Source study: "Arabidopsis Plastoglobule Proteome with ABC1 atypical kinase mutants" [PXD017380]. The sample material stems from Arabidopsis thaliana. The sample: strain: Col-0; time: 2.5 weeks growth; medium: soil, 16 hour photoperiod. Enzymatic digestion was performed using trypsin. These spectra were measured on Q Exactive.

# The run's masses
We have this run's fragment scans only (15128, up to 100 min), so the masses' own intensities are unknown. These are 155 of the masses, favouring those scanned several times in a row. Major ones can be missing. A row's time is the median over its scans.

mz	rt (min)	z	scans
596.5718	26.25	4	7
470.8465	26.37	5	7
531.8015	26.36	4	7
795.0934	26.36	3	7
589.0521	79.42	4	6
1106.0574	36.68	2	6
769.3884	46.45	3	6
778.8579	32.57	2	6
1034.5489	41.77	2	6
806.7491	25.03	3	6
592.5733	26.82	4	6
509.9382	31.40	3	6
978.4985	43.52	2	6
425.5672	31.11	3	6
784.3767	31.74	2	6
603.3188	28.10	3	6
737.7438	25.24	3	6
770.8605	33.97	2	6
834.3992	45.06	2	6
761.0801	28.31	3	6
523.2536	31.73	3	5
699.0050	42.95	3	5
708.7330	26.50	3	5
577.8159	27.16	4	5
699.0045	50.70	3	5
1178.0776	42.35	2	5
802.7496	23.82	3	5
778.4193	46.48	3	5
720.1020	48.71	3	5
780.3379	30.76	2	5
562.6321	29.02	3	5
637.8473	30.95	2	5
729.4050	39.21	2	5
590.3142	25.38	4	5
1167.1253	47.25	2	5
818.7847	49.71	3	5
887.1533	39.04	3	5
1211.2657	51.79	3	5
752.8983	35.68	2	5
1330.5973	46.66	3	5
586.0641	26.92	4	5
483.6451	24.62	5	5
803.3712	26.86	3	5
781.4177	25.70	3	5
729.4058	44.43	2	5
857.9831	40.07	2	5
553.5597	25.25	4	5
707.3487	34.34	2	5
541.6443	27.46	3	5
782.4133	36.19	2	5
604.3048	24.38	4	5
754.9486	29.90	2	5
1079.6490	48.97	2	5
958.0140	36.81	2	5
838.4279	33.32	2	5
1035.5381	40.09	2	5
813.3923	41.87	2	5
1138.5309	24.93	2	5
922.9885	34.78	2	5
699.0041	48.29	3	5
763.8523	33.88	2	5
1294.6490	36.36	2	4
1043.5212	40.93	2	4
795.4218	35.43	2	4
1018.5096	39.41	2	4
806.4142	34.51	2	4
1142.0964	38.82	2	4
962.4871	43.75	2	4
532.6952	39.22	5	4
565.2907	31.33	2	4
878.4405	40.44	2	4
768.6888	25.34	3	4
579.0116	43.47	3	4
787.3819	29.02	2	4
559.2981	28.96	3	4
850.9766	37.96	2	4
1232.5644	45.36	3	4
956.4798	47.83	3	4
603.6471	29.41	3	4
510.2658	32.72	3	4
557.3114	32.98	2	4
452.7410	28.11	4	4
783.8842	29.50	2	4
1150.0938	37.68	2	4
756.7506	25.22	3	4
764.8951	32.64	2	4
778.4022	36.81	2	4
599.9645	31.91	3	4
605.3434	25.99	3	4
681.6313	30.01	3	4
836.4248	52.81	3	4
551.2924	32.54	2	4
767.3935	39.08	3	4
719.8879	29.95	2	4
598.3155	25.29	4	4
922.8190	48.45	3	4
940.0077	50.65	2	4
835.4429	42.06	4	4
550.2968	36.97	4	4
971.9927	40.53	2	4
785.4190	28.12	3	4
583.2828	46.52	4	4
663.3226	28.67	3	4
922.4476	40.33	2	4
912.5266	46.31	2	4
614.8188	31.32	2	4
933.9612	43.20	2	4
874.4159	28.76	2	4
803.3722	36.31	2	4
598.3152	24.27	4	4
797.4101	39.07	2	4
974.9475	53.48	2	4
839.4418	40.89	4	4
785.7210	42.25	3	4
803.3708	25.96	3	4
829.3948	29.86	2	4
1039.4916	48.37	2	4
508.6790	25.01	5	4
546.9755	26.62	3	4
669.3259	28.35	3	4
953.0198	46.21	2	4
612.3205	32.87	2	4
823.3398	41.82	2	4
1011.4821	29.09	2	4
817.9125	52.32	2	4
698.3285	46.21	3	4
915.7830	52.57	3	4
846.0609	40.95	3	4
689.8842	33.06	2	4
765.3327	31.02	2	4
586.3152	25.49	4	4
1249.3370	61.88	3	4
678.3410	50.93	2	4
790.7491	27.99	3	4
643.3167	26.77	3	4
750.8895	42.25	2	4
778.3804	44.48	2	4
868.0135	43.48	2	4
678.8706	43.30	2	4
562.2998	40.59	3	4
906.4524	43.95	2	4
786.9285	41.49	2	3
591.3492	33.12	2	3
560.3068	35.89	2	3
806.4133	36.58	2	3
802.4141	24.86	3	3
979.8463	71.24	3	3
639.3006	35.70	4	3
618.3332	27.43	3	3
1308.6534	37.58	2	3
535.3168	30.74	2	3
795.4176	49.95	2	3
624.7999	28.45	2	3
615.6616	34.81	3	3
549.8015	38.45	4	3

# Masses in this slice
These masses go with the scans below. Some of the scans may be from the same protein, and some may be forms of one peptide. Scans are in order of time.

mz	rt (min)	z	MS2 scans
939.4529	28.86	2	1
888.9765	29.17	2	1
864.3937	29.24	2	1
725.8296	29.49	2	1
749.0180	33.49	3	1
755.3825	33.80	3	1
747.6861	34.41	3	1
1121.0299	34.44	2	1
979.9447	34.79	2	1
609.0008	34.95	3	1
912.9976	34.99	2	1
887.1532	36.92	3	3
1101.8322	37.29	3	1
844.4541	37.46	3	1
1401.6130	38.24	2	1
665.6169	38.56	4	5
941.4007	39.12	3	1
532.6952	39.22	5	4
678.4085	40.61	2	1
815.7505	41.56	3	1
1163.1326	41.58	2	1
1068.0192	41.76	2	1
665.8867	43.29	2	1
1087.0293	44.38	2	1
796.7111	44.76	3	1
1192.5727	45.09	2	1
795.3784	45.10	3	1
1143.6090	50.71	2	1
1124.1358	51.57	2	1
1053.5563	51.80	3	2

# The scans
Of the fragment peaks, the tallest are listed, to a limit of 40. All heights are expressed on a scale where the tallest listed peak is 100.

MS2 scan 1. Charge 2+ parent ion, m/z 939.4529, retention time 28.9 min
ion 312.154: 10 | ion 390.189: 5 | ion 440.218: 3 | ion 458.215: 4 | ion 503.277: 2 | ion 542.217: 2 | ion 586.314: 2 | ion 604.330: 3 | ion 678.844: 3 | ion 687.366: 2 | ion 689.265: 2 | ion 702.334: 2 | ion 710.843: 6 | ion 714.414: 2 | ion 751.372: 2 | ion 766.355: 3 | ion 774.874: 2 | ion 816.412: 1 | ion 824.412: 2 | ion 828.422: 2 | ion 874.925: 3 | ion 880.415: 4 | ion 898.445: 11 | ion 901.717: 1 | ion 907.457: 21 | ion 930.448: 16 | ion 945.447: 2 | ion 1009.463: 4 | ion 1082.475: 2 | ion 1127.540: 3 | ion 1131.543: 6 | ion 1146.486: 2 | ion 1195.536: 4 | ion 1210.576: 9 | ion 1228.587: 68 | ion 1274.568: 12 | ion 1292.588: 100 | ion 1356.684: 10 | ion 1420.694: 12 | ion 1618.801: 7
Top candidate: ETVQKPWEEM(+15.99)TLNEK
How sure: confident
Matched peaks:
ion	m/z
y10	1292.588
y10-CH4SO	1228.587
precursor-CH4SO++	907.457
precursor-H2O++	930.448
b10	1274.568
y11	1420.694
y11-CH4SO	1356.684
b3-H2O	312.154
b10-CH4SO	1210.576
y11++	710.843
y9-CH4SO	1131.543
y9	1195.536
y8	1009.463
y7	880.415
y14++	874.925
y11-CH4SO++	678.844
y5	604.330
b4-H2O	440.218
y12-NH3++	766.355
b9	1127.540
y13++	824.412
b5	586.314
y11-NH3++	702.334
y6-CH4SO	687.366
y6	751.372
y12++	774.874
PWEEM(+15.99) internal	689.265
y4	503.277
y7-CH4SO	816.412

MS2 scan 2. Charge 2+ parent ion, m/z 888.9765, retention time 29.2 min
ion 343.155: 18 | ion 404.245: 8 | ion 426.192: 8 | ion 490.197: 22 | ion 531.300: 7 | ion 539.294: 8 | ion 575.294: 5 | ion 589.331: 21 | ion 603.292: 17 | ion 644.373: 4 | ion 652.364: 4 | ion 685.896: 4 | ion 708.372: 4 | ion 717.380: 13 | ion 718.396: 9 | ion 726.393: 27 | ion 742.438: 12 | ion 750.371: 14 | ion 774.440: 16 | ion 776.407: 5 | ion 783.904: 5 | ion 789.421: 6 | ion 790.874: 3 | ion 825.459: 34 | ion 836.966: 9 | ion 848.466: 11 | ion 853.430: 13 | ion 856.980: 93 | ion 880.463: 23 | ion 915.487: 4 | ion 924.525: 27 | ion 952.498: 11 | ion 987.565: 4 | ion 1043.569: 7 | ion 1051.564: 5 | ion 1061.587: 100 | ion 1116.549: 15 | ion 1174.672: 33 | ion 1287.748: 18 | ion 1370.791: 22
Top candidate: NDIM(+15.99)LIHVVHGQGSIK
How sure: confident
Matched peaks:
ion	m/z
y10	1061.587
precursor-CH4SO++	856.980
y8	825.459
y11	1174.672
y7	726.393
y9	924.525
precursor-NH3++	880.463
y13-CH4SO	1370.791
b4	490.197
y6	589.331
b3	343.155
y12	1287.748
b5	603.292
y14++	774.440
b14-H2O++	750.371
b7	853.430
y14-CH4SO++	742.438
b8	952.498
y4	404.245
y10++	531.300
y10-H2O	1043.569
b7-CH4SO	789.421
b9	1051.564
y12++	644.373
y7-H2O	708.372
b9-CH4SO	987.565
b6-CH4SO	652.364

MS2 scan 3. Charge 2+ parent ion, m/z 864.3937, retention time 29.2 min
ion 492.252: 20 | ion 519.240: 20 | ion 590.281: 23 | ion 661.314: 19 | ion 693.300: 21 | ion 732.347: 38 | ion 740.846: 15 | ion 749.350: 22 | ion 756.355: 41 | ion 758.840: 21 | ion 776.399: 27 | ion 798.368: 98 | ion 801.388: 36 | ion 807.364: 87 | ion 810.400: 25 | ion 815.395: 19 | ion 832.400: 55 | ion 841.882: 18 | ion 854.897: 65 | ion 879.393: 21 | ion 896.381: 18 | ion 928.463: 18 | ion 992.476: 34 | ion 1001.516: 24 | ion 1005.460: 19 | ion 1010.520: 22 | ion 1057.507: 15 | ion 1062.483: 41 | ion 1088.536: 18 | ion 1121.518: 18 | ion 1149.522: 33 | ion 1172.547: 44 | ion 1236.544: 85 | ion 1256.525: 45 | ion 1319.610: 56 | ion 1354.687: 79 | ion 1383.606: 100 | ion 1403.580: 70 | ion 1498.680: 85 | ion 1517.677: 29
Top candidate: SEKFDELM(+15.99)AAANEEK
How sure: confident
Matched peaks:
ion	m/z
y12	1383.606
y11	1236.544
y12-CH4SO	1319.610
precursor-CH4SO++	832.400
y11-CH4SO	1172.547
y13++	756.355
y7	732.347
y9	992.476
b14-CH4SO	1517.677
y5	590.281
y8	879.393
y4	519.240
b4	492.252
y6	661.314
y8-CH4SO	815.395
y10	1121.518

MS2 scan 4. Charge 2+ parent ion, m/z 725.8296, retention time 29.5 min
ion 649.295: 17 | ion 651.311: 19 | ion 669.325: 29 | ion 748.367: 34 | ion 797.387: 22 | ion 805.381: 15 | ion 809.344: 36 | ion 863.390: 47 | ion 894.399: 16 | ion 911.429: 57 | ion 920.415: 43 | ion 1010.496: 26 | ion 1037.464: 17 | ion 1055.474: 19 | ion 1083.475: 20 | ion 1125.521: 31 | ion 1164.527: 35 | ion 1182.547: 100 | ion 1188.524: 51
Top candidate: YVDKYGANVDGYS
How sure: confident
Matched peaks:
ion	m/z
b11	1182.547
b8	911.429
y11	1188.524
b11-H2O	1164.527
b10	1125.521
b5	669.325
b9	1010.496
b7	797.387
y10-H2O	1055.474
b5-H2O	651.311
b8-NH3	894.399

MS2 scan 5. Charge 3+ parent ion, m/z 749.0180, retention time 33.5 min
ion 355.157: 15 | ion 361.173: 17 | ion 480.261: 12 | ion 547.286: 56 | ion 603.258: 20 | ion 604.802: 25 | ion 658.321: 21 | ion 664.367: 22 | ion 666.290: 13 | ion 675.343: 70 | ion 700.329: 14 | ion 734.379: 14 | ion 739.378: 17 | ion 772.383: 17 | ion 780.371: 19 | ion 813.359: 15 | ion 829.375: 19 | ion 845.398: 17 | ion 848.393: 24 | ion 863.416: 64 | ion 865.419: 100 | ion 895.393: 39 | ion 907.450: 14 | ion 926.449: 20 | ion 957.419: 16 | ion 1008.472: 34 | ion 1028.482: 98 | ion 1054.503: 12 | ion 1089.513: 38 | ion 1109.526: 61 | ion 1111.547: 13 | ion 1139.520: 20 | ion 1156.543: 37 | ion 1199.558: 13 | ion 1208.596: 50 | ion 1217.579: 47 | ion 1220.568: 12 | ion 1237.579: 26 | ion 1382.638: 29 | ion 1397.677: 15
Top candidate: FITKDEEPEQYW(+3.99)QSVGER
How sure: possible
Matched peaks:
ion	m/z
y7	865.419
y8	1028.482
y6	675.343
b7	863.416
y5	547.286
b10	1217.579
b9	1089.513
y9	1156.543
y11	1382.638
y7-NH3	848.393
y6-NH3	658.321
y9-NH3	1139.520
b6	734.379
b10-H2O	1199.558

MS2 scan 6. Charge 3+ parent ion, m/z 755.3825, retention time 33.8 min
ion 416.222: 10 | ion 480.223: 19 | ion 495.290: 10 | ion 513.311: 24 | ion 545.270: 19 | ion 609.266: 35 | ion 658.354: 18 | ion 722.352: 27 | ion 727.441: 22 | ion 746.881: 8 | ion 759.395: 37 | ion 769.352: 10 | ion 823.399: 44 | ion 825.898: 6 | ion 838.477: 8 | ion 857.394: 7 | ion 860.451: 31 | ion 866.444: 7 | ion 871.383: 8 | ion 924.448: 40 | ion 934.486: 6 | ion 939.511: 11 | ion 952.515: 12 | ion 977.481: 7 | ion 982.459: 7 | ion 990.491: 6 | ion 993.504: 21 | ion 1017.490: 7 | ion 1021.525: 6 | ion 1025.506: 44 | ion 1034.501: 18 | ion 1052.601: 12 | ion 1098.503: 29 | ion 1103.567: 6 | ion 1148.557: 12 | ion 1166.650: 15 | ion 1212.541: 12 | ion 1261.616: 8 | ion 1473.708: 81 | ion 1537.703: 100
Top candidate: TIAAEKLPDLNC(+71.04)TTIESAM(+15.99)R
How sure: probable
Matched peaks:
ion	m/z
y13	1537.703
y13-CH4SO	1473.708
y18++	1025.506
y7	823.399
y8	924.448
y5	609.266
y8-CH4SO	860.451
y9	1098.503
y6	722.352
b7	727.441
y18-CH4SO++	993.504
y5-CH4SO	545.270
y4	480.223
y9-CH4SO	1034.501
y6-CH4SO	658.354
b11	1166.650
y10	1212.541
b10	1052.601
b9	939.511
y13++	769.352
y11-CH4SO	1261.616
y14++	825.898

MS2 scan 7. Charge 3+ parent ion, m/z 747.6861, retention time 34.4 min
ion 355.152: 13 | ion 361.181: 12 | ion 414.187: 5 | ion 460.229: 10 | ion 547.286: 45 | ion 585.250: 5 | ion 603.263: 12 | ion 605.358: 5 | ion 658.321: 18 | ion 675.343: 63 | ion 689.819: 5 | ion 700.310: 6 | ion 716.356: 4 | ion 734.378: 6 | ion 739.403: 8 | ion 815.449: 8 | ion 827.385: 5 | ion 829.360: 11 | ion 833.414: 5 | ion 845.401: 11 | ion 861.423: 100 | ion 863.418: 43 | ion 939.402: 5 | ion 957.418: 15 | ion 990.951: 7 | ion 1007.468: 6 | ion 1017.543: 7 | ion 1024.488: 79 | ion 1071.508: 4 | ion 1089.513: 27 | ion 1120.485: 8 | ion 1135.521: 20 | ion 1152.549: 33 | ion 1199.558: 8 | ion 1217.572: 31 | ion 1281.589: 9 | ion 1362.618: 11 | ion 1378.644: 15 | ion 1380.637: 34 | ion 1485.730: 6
Top candidate: FITKDEEPEQYWQSVGER
How sure: confident
Matched peaks:
ion	m/z
y7	861.423
y8	1024.488
y6	675.343
y5	547.286
b7	863.418
b11	1380.637
y9	1152.549
b10	1217.572
b9	1089.513
y9-NH3	1135.521
y6-NH3	658.321
y11	1378.644
y3	361.181
b7-H2O	845.401
b11-H2O	1362.618
y10	1281.589
b10-H2O	1199.558
y16++	990.951
b6	734.378
y8-NH3	1007.468
y11++	689.819
b9-H2O	1071.508
b6-H2O	716.356

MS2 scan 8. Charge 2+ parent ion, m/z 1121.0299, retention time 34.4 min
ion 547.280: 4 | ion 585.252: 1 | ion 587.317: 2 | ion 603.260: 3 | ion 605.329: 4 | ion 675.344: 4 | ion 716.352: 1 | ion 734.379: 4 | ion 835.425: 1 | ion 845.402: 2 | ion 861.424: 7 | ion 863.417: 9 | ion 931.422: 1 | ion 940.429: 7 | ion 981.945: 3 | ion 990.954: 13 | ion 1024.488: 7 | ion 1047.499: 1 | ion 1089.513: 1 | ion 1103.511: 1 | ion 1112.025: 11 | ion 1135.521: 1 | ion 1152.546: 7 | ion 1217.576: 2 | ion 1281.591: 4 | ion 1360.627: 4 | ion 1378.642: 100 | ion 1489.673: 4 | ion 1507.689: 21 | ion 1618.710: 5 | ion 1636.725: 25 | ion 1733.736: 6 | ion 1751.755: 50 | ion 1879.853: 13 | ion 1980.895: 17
Same neutral mass as scan 7, in a different charge state and at about the same time. Shared peaks include that scan's y5, y6, y7, y8, y9, y10, y11 and y16++.
Top candidate: FITKDEEPEQYWQSVGER
How sure: confident
Matched peaks:
ion	m/z
y11	1378.642
y14	1751.755
y13	1636.725
y12	1507.689
y16	1980.895
y15	1879.853
y16++	990.954
precursor-H2O++	1112.025
b7	863.417
y8	1024.488
y7	861.424
y15++	940.429
y9	1152.546
y14-H2O	1733.736
y13-H2O	1618.710
y11-H2O	1360.627
y5	547.280
b5	605.329
y12-H2O	1489.673
y10	1281.591
b6	734.379
y6	675.344
y16-H2O++	981.945
b7-H2O	845.402
b10	1217.576
b5-H2O	587.317
y17++	1047.499
b9	1089.513
y15-H2O++	931.422
a7	835.425
y9-NH3	1135.521

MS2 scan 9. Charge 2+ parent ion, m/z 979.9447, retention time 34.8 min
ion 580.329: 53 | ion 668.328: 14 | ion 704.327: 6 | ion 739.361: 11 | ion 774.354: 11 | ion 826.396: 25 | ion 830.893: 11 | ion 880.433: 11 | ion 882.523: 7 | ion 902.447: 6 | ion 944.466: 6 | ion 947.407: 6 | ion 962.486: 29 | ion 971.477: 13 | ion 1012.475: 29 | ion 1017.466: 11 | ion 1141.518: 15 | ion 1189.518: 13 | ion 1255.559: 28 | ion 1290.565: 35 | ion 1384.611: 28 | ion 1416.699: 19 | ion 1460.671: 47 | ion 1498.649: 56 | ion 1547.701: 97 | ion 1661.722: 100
Top candidate: SPIYNENEWSASGDVYK
How sure: confident
Matched peaks:
ion	m/z
y14	1661.722
y13	1498.649
y9	1012.475
y11	1255.559
y12	1384.611
y8	826.396
y10	1141.518
y6	668.328
y7	739.361
b8	947.407
b6	704.327

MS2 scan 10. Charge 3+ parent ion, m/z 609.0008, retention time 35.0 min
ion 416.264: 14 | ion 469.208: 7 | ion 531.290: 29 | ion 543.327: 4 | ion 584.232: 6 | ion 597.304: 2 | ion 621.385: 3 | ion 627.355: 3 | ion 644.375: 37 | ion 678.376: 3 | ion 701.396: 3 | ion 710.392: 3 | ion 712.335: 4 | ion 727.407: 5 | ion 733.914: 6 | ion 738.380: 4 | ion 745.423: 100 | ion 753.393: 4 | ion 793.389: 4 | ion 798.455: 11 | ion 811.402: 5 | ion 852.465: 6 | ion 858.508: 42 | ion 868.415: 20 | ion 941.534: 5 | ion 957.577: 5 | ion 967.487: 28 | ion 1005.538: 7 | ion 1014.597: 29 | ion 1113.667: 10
Top candidate: DPQQDKVGVITIDQLR
How sure: confident
Matched peaks:
ion	m/z
y6	745.423
y7	858.508
y5	644.375
y4	531.290
y9	1014.597
b9	967.487
b8	868.415
y3	416.264
y10	1113.667
b4	469.208
b5	584.232
b7	811.402
y8	957.577
y6-H2O	727.407
b7-H2O	793.389
b6	712.335
y11++	621.385
PQQDK internal	597.304

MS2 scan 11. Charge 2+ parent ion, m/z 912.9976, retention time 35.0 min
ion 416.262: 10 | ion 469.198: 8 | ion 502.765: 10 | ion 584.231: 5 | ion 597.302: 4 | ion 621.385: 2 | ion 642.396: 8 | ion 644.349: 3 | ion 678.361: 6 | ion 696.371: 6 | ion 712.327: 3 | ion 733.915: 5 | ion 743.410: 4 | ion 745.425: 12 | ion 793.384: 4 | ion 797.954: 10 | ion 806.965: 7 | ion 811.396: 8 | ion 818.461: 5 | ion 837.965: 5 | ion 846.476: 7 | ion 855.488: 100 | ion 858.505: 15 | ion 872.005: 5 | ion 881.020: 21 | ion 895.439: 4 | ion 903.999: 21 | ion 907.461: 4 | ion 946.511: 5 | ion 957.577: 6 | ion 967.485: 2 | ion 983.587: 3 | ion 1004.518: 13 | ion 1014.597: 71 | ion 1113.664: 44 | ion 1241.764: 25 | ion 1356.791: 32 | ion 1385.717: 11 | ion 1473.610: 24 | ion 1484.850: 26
The same neutral mass as scan 10, in a different charge state and at about the same time. Recurring here: scan 10's b9, y3, y6, y7, y8, y9, y10 and y11++.
Top candidate: DPQQDKVGVITIDQLR
How sure: confident
Matched peaks:
ion	m/z
y15++	855.488
y9	1014.597
y10	1113.664
y12	1356.791
y13	1484.850
y11	1241.764
precursor-H2O++	903.999
y7	858.505
y6	745.425
y14-H2O++	797.954
y3	416.262
b4	469.198
b7	811.396
y14++	806.965
y15-H2O++	846.476
b13-H2O++	696.371
y8	957.577
b5	584.231
y13-H2O++	733.915
b7-H2O	793.384
PQQDK internal	597.302
b6	712.327
b9	967.485
y11++	621.385

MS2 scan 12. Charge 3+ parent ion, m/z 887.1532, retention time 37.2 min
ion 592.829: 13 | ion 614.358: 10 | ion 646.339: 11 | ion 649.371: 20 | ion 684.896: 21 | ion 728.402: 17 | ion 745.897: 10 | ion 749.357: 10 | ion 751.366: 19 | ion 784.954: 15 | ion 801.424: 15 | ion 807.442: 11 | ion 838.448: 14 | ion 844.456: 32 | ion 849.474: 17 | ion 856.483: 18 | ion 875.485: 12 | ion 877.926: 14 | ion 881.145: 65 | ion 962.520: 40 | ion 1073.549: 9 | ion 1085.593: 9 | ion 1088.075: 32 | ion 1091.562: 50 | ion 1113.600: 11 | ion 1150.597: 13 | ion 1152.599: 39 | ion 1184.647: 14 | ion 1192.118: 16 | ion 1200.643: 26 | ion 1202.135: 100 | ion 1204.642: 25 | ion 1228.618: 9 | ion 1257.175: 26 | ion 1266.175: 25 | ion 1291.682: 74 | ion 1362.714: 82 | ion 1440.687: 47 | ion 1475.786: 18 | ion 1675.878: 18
Top candidate: KISLMEKPELGAASVLNQW(+3.99)EKAGR
How sure: unlikely
Matched peaks:
ion	m/z
y12	1362.714
y11	1291.682
precursor-H2O+++	881.145
y23+++	844.456
y23-H2O++	1257.175
y22-H2O++	1200.643
y10	1204.642
y23++	1266.175
b13++	684.896
b12++	649.371
b14++	728.402
y11++	646.339
y14++	745.897

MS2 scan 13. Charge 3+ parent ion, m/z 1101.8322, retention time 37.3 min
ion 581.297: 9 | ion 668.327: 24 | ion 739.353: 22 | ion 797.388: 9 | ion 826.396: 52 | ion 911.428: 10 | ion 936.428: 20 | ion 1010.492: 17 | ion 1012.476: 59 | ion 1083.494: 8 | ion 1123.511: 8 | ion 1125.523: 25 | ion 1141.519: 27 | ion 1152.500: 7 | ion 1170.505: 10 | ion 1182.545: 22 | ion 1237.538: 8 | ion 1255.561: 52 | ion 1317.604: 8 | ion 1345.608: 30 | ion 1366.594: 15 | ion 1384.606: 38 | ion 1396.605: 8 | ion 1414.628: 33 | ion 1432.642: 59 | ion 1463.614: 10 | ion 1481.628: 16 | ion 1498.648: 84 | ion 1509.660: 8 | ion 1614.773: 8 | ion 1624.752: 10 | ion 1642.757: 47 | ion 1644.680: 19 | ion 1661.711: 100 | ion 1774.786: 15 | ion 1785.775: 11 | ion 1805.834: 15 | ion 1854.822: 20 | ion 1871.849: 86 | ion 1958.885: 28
Relative to scan 9, this peptide measures about 1344.60 Da heavier. Shared peaks include that scan's y6, y8, y9, y10, y11, y12, y13 and y14.
Top candidate: YVDKYGANVDGYSPIYNENEWSASGDVYK
How sure: confident
Matched peaks:
ion	m/z
y14	1661.711
y16	1871.849
y13	1498.648
y9	1012.476
b13	1432.642
y8	826.396
y11	1255.561
y12	1384.606
b13-H2O	1414.628
b12	1345.608
y17	1958.885
y10	1141.519
b10	1125.523
y6	668.327
b11	1182.545
y16++	936.428
y16-NH3	1854.822
y14-NH3	1644.680
b9	1010.492
y13-NH3	1481.628
y15	1774.786
b16	1805.834
y12-H2O	1366.594
b8	911.428
y5	581.297
b7	797.388
y10-H2O	1123.511

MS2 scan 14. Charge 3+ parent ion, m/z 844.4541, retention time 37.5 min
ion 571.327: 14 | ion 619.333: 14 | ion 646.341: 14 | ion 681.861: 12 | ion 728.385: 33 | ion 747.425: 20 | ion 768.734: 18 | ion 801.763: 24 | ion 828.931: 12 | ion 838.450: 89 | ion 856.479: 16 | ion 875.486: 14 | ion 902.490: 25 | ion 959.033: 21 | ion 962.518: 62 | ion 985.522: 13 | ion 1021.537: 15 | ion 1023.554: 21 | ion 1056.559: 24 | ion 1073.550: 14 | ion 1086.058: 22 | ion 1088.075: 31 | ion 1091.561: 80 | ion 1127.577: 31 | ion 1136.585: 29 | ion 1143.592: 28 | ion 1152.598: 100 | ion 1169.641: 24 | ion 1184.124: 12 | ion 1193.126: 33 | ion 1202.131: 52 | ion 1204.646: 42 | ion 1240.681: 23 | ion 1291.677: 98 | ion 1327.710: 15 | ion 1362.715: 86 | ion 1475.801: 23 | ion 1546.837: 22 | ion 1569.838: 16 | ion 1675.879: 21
Top candidate: ISLMEKPELGAASVLNQW(+3.99)EKAGR
How sure: unlikely
Matched peaks:
ion	m/z
b11-NH3	1152.598
y11	1291.677
precursor-H2O+++	838.450
y12	1362.715
y10	1204.646
b9-H2O	1023.554
b13	1327.710
y11++	646.341
y12++	681.861

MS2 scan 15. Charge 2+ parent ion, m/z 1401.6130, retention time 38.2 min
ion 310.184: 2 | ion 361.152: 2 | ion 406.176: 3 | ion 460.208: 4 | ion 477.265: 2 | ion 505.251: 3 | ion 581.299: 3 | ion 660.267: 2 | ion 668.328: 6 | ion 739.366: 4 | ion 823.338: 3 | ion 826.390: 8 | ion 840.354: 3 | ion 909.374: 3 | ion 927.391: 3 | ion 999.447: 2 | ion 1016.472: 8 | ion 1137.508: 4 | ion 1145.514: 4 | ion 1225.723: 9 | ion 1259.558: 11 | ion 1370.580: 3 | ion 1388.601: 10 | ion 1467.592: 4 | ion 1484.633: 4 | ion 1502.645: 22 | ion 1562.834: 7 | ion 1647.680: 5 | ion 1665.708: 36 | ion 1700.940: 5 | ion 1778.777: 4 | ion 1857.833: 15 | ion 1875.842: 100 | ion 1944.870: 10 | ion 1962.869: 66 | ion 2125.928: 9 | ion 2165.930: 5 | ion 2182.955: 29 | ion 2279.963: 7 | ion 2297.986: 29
Compared with scan 13, the neutral mass is about 501.26 Da lighter. Recurring here: that scan's y5, y6 and y8.
Top candidate: YGANVDGYSPIYNENEW(+3.99)SASGDVYK
How sure: probable
Matched peaks:
ion	m/z
y16	1875.842
y17	1962.869
y14	1665.708
y20	2297.986
y19	2182.955
y13	1502.645
y16-H2O	1857.833
y11	1259.558
y12	1388.601
y17-H2O	1944.870
y18	2125.928
y9	1016.472
y8	826.390
y20-H2O	2279.963
y6	668.328
y14-H2O	1647.680
y19-NH3	2165.930
y15	1778.777
y13-H2O	1484.633
y7	739.366
y10	1145.514
b4	406.176
b9-H2O	909.374
b9	927.391
b8-NH3	823.338
b8	840.354
y5	581.299
y12-H2O	1370.580
b7-NH3	660.267
y9-NH3	999.447

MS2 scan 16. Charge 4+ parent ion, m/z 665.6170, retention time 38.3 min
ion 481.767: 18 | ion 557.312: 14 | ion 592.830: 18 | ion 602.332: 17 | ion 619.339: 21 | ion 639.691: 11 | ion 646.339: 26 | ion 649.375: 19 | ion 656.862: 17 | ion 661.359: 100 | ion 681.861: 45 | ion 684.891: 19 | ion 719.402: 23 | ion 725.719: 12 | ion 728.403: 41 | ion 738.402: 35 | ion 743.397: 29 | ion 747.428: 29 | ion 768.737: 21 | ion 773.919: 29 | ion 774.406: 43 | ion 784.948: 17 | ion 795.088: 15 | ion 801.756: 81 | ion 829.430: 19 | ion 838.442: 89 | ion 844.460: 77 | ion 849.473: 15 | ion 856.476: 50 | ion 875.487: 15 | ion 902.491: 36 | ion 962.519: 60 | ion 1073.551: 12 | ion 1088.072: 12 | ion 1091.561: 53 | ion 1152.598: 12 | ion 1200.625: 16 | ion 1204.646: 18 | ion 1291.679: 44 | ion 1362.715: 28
Top candidate: unidentified

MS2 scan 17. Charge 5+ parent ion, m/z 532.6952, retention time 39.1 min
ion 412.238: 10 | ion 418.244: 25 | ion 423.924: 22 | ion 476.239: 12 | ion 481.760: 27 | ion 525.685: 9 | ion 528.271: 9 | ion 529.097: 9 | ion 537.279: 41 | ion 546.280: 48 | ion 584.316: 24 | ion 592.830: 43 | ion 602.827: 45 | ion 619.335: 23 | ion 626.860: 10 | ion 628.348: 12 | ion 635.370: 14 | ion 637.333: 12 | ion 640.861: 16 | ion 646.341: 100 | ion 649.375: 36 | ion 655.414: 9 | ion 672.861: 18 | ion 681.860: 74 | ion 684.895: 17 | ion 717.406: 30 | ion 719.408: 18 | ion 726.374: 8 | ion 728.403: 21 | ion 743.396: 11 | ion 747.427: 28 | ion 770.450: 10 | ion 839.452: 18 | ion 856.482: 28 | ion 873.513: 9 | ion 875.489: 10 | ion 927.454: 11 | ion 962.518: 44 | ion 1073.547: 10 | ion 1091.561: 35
Top candidate: no peptide assigned

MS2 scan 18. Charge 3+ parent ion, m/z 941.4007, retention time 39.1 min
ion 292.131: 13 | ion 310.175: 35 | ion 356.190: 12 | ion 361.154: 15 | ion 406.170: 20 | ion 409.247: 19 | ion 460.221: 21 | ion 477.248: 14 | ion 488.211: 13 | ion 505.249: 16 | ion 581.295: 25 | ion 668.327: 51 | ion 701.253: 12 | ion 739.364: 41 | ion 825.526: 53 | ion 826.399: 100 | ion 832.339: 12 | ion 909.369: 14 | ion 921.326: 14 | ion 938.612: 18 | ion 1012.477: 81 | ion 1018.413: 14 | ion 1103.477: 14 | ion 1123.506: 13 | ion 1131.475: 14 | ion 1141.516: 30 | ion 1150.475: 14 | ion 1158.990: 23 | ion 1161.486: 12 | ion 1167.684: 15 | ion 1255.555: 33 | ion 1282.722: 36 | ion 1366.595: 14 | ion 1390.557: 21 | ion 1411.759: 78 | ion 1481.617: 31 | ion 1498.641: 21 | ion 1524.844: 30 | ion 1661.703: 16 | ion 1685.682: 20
Against scan 15, this peptide measures about 19.97 Da heavier. Shared peaks include scan 15's b4, y5, y6, y7 and y8.
Top candidate: YGANVDGYSPIYNENEWSASGDVYK, carrying an aluminium ion in place of three protons (+23.958 Da) at an undetermined site
How sure: probable
Matched peaks:
ion	m/z
y8	826.399
y9	1012.477
y6	668.327
y7	739.364
y2	310.175
y11	1255.555
y13-NH3	1481.617
y10	1141.516
y5	581.295
y13	1498.641
b4	406.170
y3	409.247
b5	505.249
y14	1661.703
a5	477.248
y12-H2O	1366.595
y20-H2O++	1150.475
y10-H2O	1123.506
b3	292.131
b5-NH3	488.211
b7	701.253
b11	1161.486

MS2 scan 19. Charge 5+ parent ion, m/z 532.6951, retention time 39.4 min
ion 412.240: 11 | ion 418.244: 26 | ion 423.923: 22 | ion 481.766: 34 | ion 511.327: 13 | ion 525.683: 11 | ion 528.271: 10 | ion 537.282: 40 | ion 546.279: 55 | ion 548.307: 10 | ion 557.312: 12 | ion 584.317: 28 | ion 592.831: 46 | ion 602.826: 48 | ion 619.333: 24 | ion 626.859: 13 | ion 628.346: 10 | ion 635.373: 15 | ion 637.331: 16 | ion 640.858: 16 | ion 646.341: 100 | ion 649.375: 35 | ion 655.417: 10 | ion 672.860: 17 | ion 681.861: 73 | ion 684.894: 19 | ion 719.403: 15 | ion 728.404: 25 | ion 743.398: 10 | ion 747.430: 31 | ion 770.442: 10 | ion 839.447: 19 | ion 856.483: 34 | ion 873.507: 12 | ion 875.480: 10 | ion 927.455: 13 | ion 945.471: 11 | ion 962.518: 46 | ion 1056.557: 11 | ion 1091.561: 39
Top candidate: none found

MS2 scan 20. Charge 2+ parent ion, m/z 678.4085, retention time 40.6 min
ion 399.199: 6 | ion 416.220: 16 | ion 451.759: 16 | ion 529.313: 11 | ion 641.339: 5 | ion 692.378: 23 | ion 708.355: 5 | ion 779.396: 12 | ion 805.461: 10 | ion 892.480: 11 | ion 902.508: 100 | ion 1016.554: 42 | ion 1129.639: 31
Top candidate: ILLNPLYLPGSR
How sure: confident
Matched peaks:
ion	m/z
y8	902.508
y9	1016.554
y10	1129.639
y6	692.378
y4	416.220
y8++	451.759
y5	529.313
y7	805.461
y4-NH3	399.199

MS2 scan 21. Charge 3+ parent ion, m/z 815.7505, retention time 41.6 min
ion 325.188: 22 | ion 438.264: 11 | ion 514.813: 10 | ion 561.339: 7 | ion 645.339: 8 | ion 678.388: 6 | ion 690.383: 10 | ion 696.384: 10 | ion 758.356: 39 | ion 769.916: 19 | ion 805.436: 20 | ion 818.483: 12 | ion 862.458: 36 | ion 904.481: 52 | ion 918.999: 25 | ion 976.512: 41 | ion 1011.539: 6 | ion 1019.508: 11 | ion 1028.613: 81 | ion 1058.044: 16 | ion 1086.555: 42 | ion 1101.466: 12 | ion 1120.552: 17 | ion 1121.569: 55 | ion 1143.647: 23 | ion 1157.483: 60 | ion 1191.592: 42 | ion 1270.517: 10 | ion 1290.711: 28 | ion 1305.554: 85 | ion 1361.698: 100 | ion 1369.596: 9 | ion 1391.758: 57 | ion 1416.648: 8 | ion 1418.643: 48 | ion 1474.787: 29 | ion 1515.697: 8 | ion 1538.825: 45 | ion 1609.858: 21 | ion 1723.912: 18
Top candidate: TTAGYDLNAFTFDPIKESIVSR
How sure: confident
Matched peaks:
ion	m/z
y9	1028.613
y12	1391.758
y13	1538.825
y19++	1086.555
y17++	976.512
y15++	862.458
y11	1290.711
y16++	918.999
y10	1143.647
y14	1609.858
y14++	805.436
y13++	769.916
y15	1723.912
y18++	1058.044
y7	818.483
y12++	696.384
y6	690.383
y9++	514.813
y5	561.339

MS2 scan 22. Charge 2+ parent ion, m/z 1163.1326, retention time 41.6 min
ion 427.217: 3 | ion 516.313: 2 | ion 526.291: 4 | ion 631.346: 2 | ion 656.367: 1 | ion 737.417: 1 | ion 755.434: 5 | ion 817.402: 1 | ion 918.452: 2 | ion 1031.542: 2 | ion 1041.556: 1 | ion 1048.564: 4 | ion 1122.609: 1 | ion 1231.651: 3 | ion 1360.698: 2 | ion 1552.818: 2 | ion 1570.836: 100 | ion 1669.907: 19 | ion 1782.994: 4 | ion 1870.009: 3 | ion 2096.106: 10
Top candidate: TKPESIVPLETVLTADDDIIR
How sure: confident
Matched peaks:
ion	m/z
y14	1570.836
y15	1669.907
y19	2096.106
b7	755.434
y16	1782.994
y19++	1048.564
PESIV internal	526.291
PESI internal	427.217
y17	1870.009
y11	1231.651
y12	1360.698
y9	1031.542
y14-H2O	1552.818
y5	631.346
y4	516.313
y8	918.452
b6	656.367
b7-H2O	737.417
y7	817.402

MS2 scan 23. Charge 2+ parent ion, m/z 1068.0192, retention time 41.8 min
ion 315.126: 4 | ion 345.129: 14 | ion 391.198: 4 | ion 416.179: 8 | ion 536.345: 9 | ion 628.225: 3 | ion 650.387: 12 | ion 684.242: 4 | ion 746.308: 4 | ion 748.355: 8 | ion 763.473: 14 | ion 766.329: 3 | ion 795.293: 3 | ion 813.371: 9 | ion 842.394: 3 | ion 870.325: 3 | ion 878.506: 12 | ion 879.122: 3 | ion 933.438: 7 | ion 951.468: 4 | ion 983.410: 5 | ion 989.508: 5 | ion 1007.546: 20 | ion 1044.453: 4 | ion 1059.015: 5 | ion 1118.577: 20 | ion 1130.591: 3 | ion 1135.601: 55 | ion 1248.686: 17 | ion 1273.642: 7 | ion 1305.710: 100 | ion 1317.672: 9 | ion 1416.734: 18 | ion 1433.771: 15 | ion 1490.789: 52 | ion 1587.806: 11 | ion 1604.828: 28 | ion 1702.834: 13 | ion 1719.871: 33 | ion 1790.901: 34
Top candidate: SEQADNGQGIQEDLNYLLK
How sure: confident
Matched peaks:
ion	m/z
y11	1305.710
y9	1135.601
y13	1490.789
y16	1790.901
y15	1719.871
y14	1604.828
y9-NH3	1118.577
y8	1007.546
y12-NH3	1416.734
y10	1248.686
y12	1433.771
y6	763.473
y15-NH3	1702.834
y5	650.387
y7	878.506
y14-NH3	1587.806
y4	536.345
b4	416.179
precursor-H2O++	1059.015
b10-NH3	983.410
y17-NH3++	951.468
LNY internal	391.198
b9-NH3	870.325
b6-NH3	628.225

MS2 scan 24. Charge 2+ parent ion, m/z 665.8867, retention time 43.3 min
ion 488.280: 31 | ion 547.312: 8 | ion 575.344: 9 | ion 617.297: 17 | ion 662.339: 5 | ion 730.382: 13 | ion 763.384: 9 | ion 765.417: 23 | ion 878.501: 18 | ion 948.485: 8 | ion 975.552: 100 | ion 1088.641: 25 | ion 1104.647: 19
Top candidate: IELPLW(+3.99)TDIVK
How sure: probable
Matched peaks:
ion	m/z
y8	975.552
y8++	488.280
y9	1088.641
y6	765.417
y7	878.501
PLW(+3.99)TD internal	617.297
PLW(+3.99)TDI internal	730.382
y5	575.344

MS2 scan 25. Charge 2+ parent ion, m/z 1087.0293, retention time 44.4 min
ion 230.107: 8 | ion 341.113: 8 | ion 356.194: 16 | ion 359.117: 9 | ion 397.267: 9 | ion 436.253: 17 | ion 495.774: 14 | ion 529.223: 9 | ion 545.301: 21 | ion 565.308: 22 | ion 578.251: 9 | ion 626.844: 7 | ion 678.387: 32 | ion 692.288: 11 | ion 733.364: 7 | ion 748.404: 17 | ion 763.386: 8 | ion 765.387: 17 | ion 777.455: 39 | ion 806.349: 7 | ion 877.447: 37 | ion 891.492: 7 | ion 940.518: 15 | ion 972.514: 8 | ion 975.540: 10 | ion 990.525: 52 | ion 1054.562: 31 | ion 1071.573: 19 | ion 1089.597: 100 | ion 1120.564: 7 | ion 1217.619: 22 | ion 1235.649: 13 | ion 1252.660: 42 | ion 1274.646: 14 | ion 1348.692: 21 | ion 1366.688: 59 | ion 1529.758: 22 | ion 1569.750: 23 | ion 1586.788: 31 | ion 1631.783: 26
Top candidate: NPTPPAGIEIVYNYGLEDNP
How sure: probable
Matched peaks:
ion	m/z
b11	1089.597
b13	1366.688
b10	990.525
b12	1252.660
b9	877.447
b15	1586.788
b15-NH3	1569.750
b14	1529.758
b13-H2O	1348.692
b11-H2O	1071.573
PPAGI internal	436.253
b8	748.404
b12-NH3	1235.649
b10-H2O	972.514

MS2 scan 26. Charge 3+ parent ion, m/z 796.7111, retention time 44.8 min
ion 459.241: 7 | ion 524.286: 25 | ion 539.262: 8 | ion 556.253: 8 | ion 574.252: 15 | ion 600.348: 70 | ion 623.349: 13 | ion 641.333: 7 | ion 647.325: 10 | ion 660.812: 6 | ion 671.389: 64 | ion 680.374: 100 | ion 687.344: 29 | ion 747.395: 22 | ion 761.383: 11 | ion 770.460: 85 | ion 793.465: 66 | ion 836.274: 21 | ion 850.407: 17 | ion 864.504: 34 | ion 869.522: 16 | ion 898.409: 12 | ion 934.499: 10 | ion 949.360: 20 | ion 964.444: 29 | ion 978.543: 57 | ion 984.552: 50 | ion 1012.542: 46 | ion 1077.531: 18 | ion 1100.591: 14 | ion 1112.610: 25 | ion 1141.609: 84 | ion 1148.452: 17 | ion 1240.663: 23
Top candidate: W(+3.99)DGDDQDLAQVYNALGVSYVR
How sure: likely
Matched peaks:
ion	m/z
y6	680.374
y10	1141.609
y7	793.465
y9	978.543
y8	864.504
y4	524.286
y11	1240.663
b7	836.274
b8	949.360
b10	1148.452
y5	623.349

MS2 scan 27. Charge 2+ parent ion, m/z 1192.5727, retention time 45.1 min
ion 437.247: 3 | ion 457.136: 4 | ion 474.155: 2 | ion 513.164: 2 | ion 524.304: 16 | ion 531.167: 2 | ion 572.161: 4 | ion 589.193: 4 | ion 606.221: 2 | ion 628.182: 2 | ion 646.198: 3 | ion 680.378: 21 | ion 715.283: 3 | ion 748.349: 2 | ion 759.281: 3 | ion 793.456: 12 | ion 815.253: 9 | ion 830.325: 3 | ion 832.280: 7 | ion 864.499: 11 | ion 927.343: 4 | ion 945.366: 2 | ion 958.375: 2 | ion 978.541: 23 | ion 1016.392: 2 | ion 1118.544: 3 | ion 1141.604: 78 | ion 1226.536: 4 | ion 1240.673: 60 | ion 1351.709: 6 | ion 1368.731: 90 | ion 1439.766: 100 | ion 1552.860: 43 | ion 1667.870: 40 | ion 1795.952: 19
Top candidate: WDGDDQDLAQVYNALGVSYVR
How sure: probable
Matched peaks:
ion	m/z
y13	1439.766
y12	1368.731
y10	1141.604
y11	1240.673
y14	1552.860
y15	1667.870
y9	978.541
y6	680.378
y16	1795.952
y7	793.456
y8	864.499
b7-NH3	815.253
b7	832.280
y12-NH3	1351.709
b8-H2O	927.343
b5	589.193
y3	437.247
b4	474.155
b9	1016.392
b8	945.366

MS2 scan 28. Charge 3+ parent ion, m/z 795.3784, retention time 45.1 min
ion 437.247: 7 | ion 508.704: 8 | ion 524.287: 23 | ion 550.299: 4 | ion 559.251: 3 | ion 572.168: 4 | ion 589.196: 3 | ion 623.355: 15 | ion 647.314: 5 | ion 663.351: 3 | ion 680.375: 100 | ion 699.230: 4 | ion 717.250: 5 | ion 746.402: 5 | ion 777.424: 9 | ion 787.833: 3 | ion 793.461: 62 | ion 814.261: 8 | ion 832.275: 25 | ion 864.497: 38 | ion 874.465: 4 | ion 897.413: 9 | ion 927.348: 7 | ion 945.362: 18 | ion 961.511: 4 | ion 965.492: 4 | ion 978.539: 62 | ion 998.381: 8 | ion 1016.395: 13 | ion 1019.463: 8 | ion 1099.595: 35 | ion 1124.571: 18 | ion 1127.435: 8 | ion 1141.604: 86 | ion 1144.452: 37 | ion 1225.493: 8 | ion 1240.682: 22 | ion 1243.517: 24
The same neutral mass as scan 27, in a different charge state and at about the same time. The peaks in common include scan 27's b9, y3, y6, y7, y8, y9, y10 and y11.
Top candidate: WDGDDQDLAQVYNALGVSYVR
How sure: confident
Matched peaks:
ion	m/z
y6	680.375
y10	1141.604
y9	978.539
y7	793.461
y8	864.497
b10	1144.452
b7	832.275
b11	1243.517
y4	524.287
y11	1240.682
b8	945.362
y10-NH3	1124.571
y5	623.355
b9	1016.395
b7-H2O	814.261
b10-NH3	1127.435
b9-H2O	998.381
b8-H2O	927.348
y3	437.247
b6	717.250
b6-H2O	699.230
y9-NH3	961.511
y6-NH3	663.351
b5	589.196

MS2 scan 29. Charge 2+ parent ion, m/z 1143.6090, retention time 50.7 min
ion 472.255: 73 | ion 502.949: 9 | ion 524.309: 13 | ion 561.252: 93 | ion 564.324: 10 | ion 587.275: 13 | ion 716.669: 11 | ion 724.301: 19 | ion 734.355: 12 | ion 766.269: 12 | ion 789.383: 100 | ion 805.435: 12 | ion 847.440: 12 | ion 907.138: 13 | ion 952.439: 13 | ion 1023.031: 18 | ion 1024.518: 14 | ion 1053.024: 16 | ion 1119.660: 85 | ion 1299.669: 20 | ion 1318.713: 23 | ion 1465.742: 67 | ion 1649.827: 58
Top candidate: ELPLALNAFEEVLLFDPNNK
How sure: probable
Matched peaks:
ion	m/z
y4	472.255
y14	1649.827
y11-H2O	1299.669
b5	524.309
y5	587.275
b8-NH3	805.435
y7	847.440
y6	734.355

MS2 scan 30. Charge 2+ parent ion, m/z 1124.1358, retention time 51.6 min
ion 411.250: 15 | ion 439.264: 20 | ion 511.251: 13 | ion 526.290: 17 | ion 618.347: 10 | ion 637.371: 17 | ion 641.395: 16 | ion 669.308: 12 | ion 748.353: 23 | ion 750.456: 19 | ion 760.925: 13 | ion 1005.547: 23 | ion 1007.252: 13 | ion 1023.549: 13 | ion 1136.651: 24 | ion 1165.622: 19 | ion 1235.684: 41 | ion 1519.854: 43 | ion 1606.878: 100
Top candidate: ALGLPNAIDGTLVGNLSPELVLA
How sure: probable
Matched peaks:
ion	m/z
b17	1606.878
b16	1519.854
b13	1235.684
b12	1136.651
b11-H2O	1005.547
b8	750.456
b7	637.371
y6	641.395
b11	1023.549
PNAID internal	511.251

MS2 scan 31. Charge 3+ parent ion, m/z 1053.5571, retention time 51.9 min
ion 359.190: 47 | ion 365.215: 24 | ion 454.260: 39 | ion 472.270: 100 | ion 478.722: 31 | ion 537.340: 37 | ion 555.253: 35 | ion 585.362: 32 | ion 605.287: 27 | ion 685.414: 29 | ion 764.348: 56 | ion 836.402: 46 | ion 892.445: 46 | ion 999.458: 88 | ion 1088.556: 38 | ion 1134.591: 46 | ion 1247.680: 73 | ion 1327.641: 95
Top candidate: ITSVAIPIALAASSLYM(+15.99)IGTGIYNM(+15.99)SNGIGK
How sure: possible
Matched peaks:
ion	m/z
b5	472.270
y13	1327.641
y9	999.458
y8	836.402
b5-H2O	454.260
PIALAA internal	537.340
b6	585.362

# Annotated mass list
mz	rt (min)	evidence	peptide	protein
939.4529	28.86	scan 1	ETVQKPWEEM(+15.99)TLNEK	Transmembrane protein (Q8LDU3)
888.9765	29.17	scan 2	NDIM(+15.99)LIHVVHGQGSIK	YMF19
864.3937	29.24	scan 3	SEKFDELM(+15.99)AAANEEK	At2g34160
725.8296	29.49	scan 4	YVDKYGANVDGYS	PSBR
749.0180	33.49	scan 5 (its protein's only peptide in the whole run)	FITKDEEPEQYW(+3.99)QSVGER (only a guess)	Expressed protein (Q9SJ31), if the peptide is right (rests on one peptide)
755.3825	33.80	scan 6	TIAAEKLPDLNC(+71.04)TTIESAM(+15.99)R	RPL11
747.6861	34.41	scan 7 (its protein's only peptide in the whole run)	FITKDEEPEQYWQSVGER	Expressed protein (Q9SJ31) (rests on one peptide)
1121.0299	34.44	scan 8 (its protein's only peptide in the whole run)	FITKDEEPEQYWQSVGER	Expressed protein (Q9SJ31) (rests on one peptide)
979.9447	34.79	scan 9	SPIYNENEWSASGDVYK	PSBR
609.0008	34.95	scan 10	DPQQDKVGVITIDQLR	RPL11
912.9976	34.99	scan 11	DPQQDKVGVITIDQLR	RPL11
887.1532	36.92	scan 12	KISLMEKPELGAASVLNQW(+3.99)EKAGR (only a guess)	At1g02150, if the peptide is right
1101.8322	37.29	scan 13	YVDKYGANVDGYSPIYNENEWSASGDVYK	PSBR
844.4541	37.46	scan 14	ISLMEKPELGAASVLNQW(+3.99)EKAGR (only a guess)	At1g02150, if the peptide is right
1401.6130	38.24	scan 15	YGANVDGYSPIYNENEW(+3.99)SASGDVYK	PSBR
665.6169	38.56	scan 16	unknown	-
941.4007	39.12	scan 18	YGANVDGYSPIYNENEWSASGDVYK and an aluminium ion in place of three protons (+23.958 Da), position not fixed by the fragments	PSBR
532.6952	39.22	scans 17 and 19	unknown	-
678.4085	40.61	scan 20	ILLNPLYLPGSR	hypothetical protein (A0A654ESB3)
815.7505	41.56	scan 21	TTAGYDLNAFTFDPIKESIVSR	THI1
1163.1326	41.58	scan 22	TKPESIVPLETVLTADDDIIR	RPS6
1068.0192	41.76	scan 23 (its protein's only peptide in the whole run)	SEQADNGQGIQEDLNYLLK	hypothetical protein (A0A384LLN1) (rests on one peptide)
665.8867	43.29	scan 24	IELPLW(+3.99)TDIVK	RPS19C (or a close relative)
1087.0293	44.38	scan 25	NPTPPAGIEIVYNYGLEDNP	CIB22
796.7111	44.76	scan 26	W(+3.99)DGDDQDLAQVYNALGVSYVR (uncertain)	PYG7, if the peptide is right
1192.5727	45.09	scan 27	WDGDDQDLAQVYNALGVSYVR	PYG7
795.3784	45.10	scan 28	WDGDDQDLAQVYNALGVSYVR	PYG7
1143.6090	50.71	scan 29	ELPLALNAFEEVLLFDPNNK	PYG7
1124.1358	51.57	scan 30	ALGLPNAIDGTLVGNLSPELVLA	THI1
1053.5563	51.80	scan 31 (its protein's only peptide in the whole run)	ITSVAIPIALAASSLYM(+15.99)IGTGIYNM(+15.99)SNGIGK (uncertain)	COX VIIa-like protein (A0A5S9XUR7), if the peptide is right (rests on one peptide)

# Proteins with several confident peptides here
- Scans 4, 9, 13, 15 and 18: 4 peptides of Photosystem II 10 kDa polypeptide, chloroplastic (PSBR, P27202). These scans cover residues 80-108 of its 140 residues.
- Scans 6, 10 and 11: 2 peptides of Large ribosomal subunit protein uL11c (RPL11, Q9MAP3). These scans cover residues 160-195 of its 222 residues.
- Scans 21 and 30: 2 peptides of Thiamine thiazole synthase, chloroplastic (THI1, Q38814). These scans cover residues 47-68 and 317-339 of its 349 residues.
- Scans 27, 28 and 29: 2 peptides of Tetratricopeptide repeat domain-containing protein PYG7, chloroplastic (PYG7, B9DHG0). These scans cover residues 198-218 and 255-274 of its 301 residues. Scan 26 may belong here too.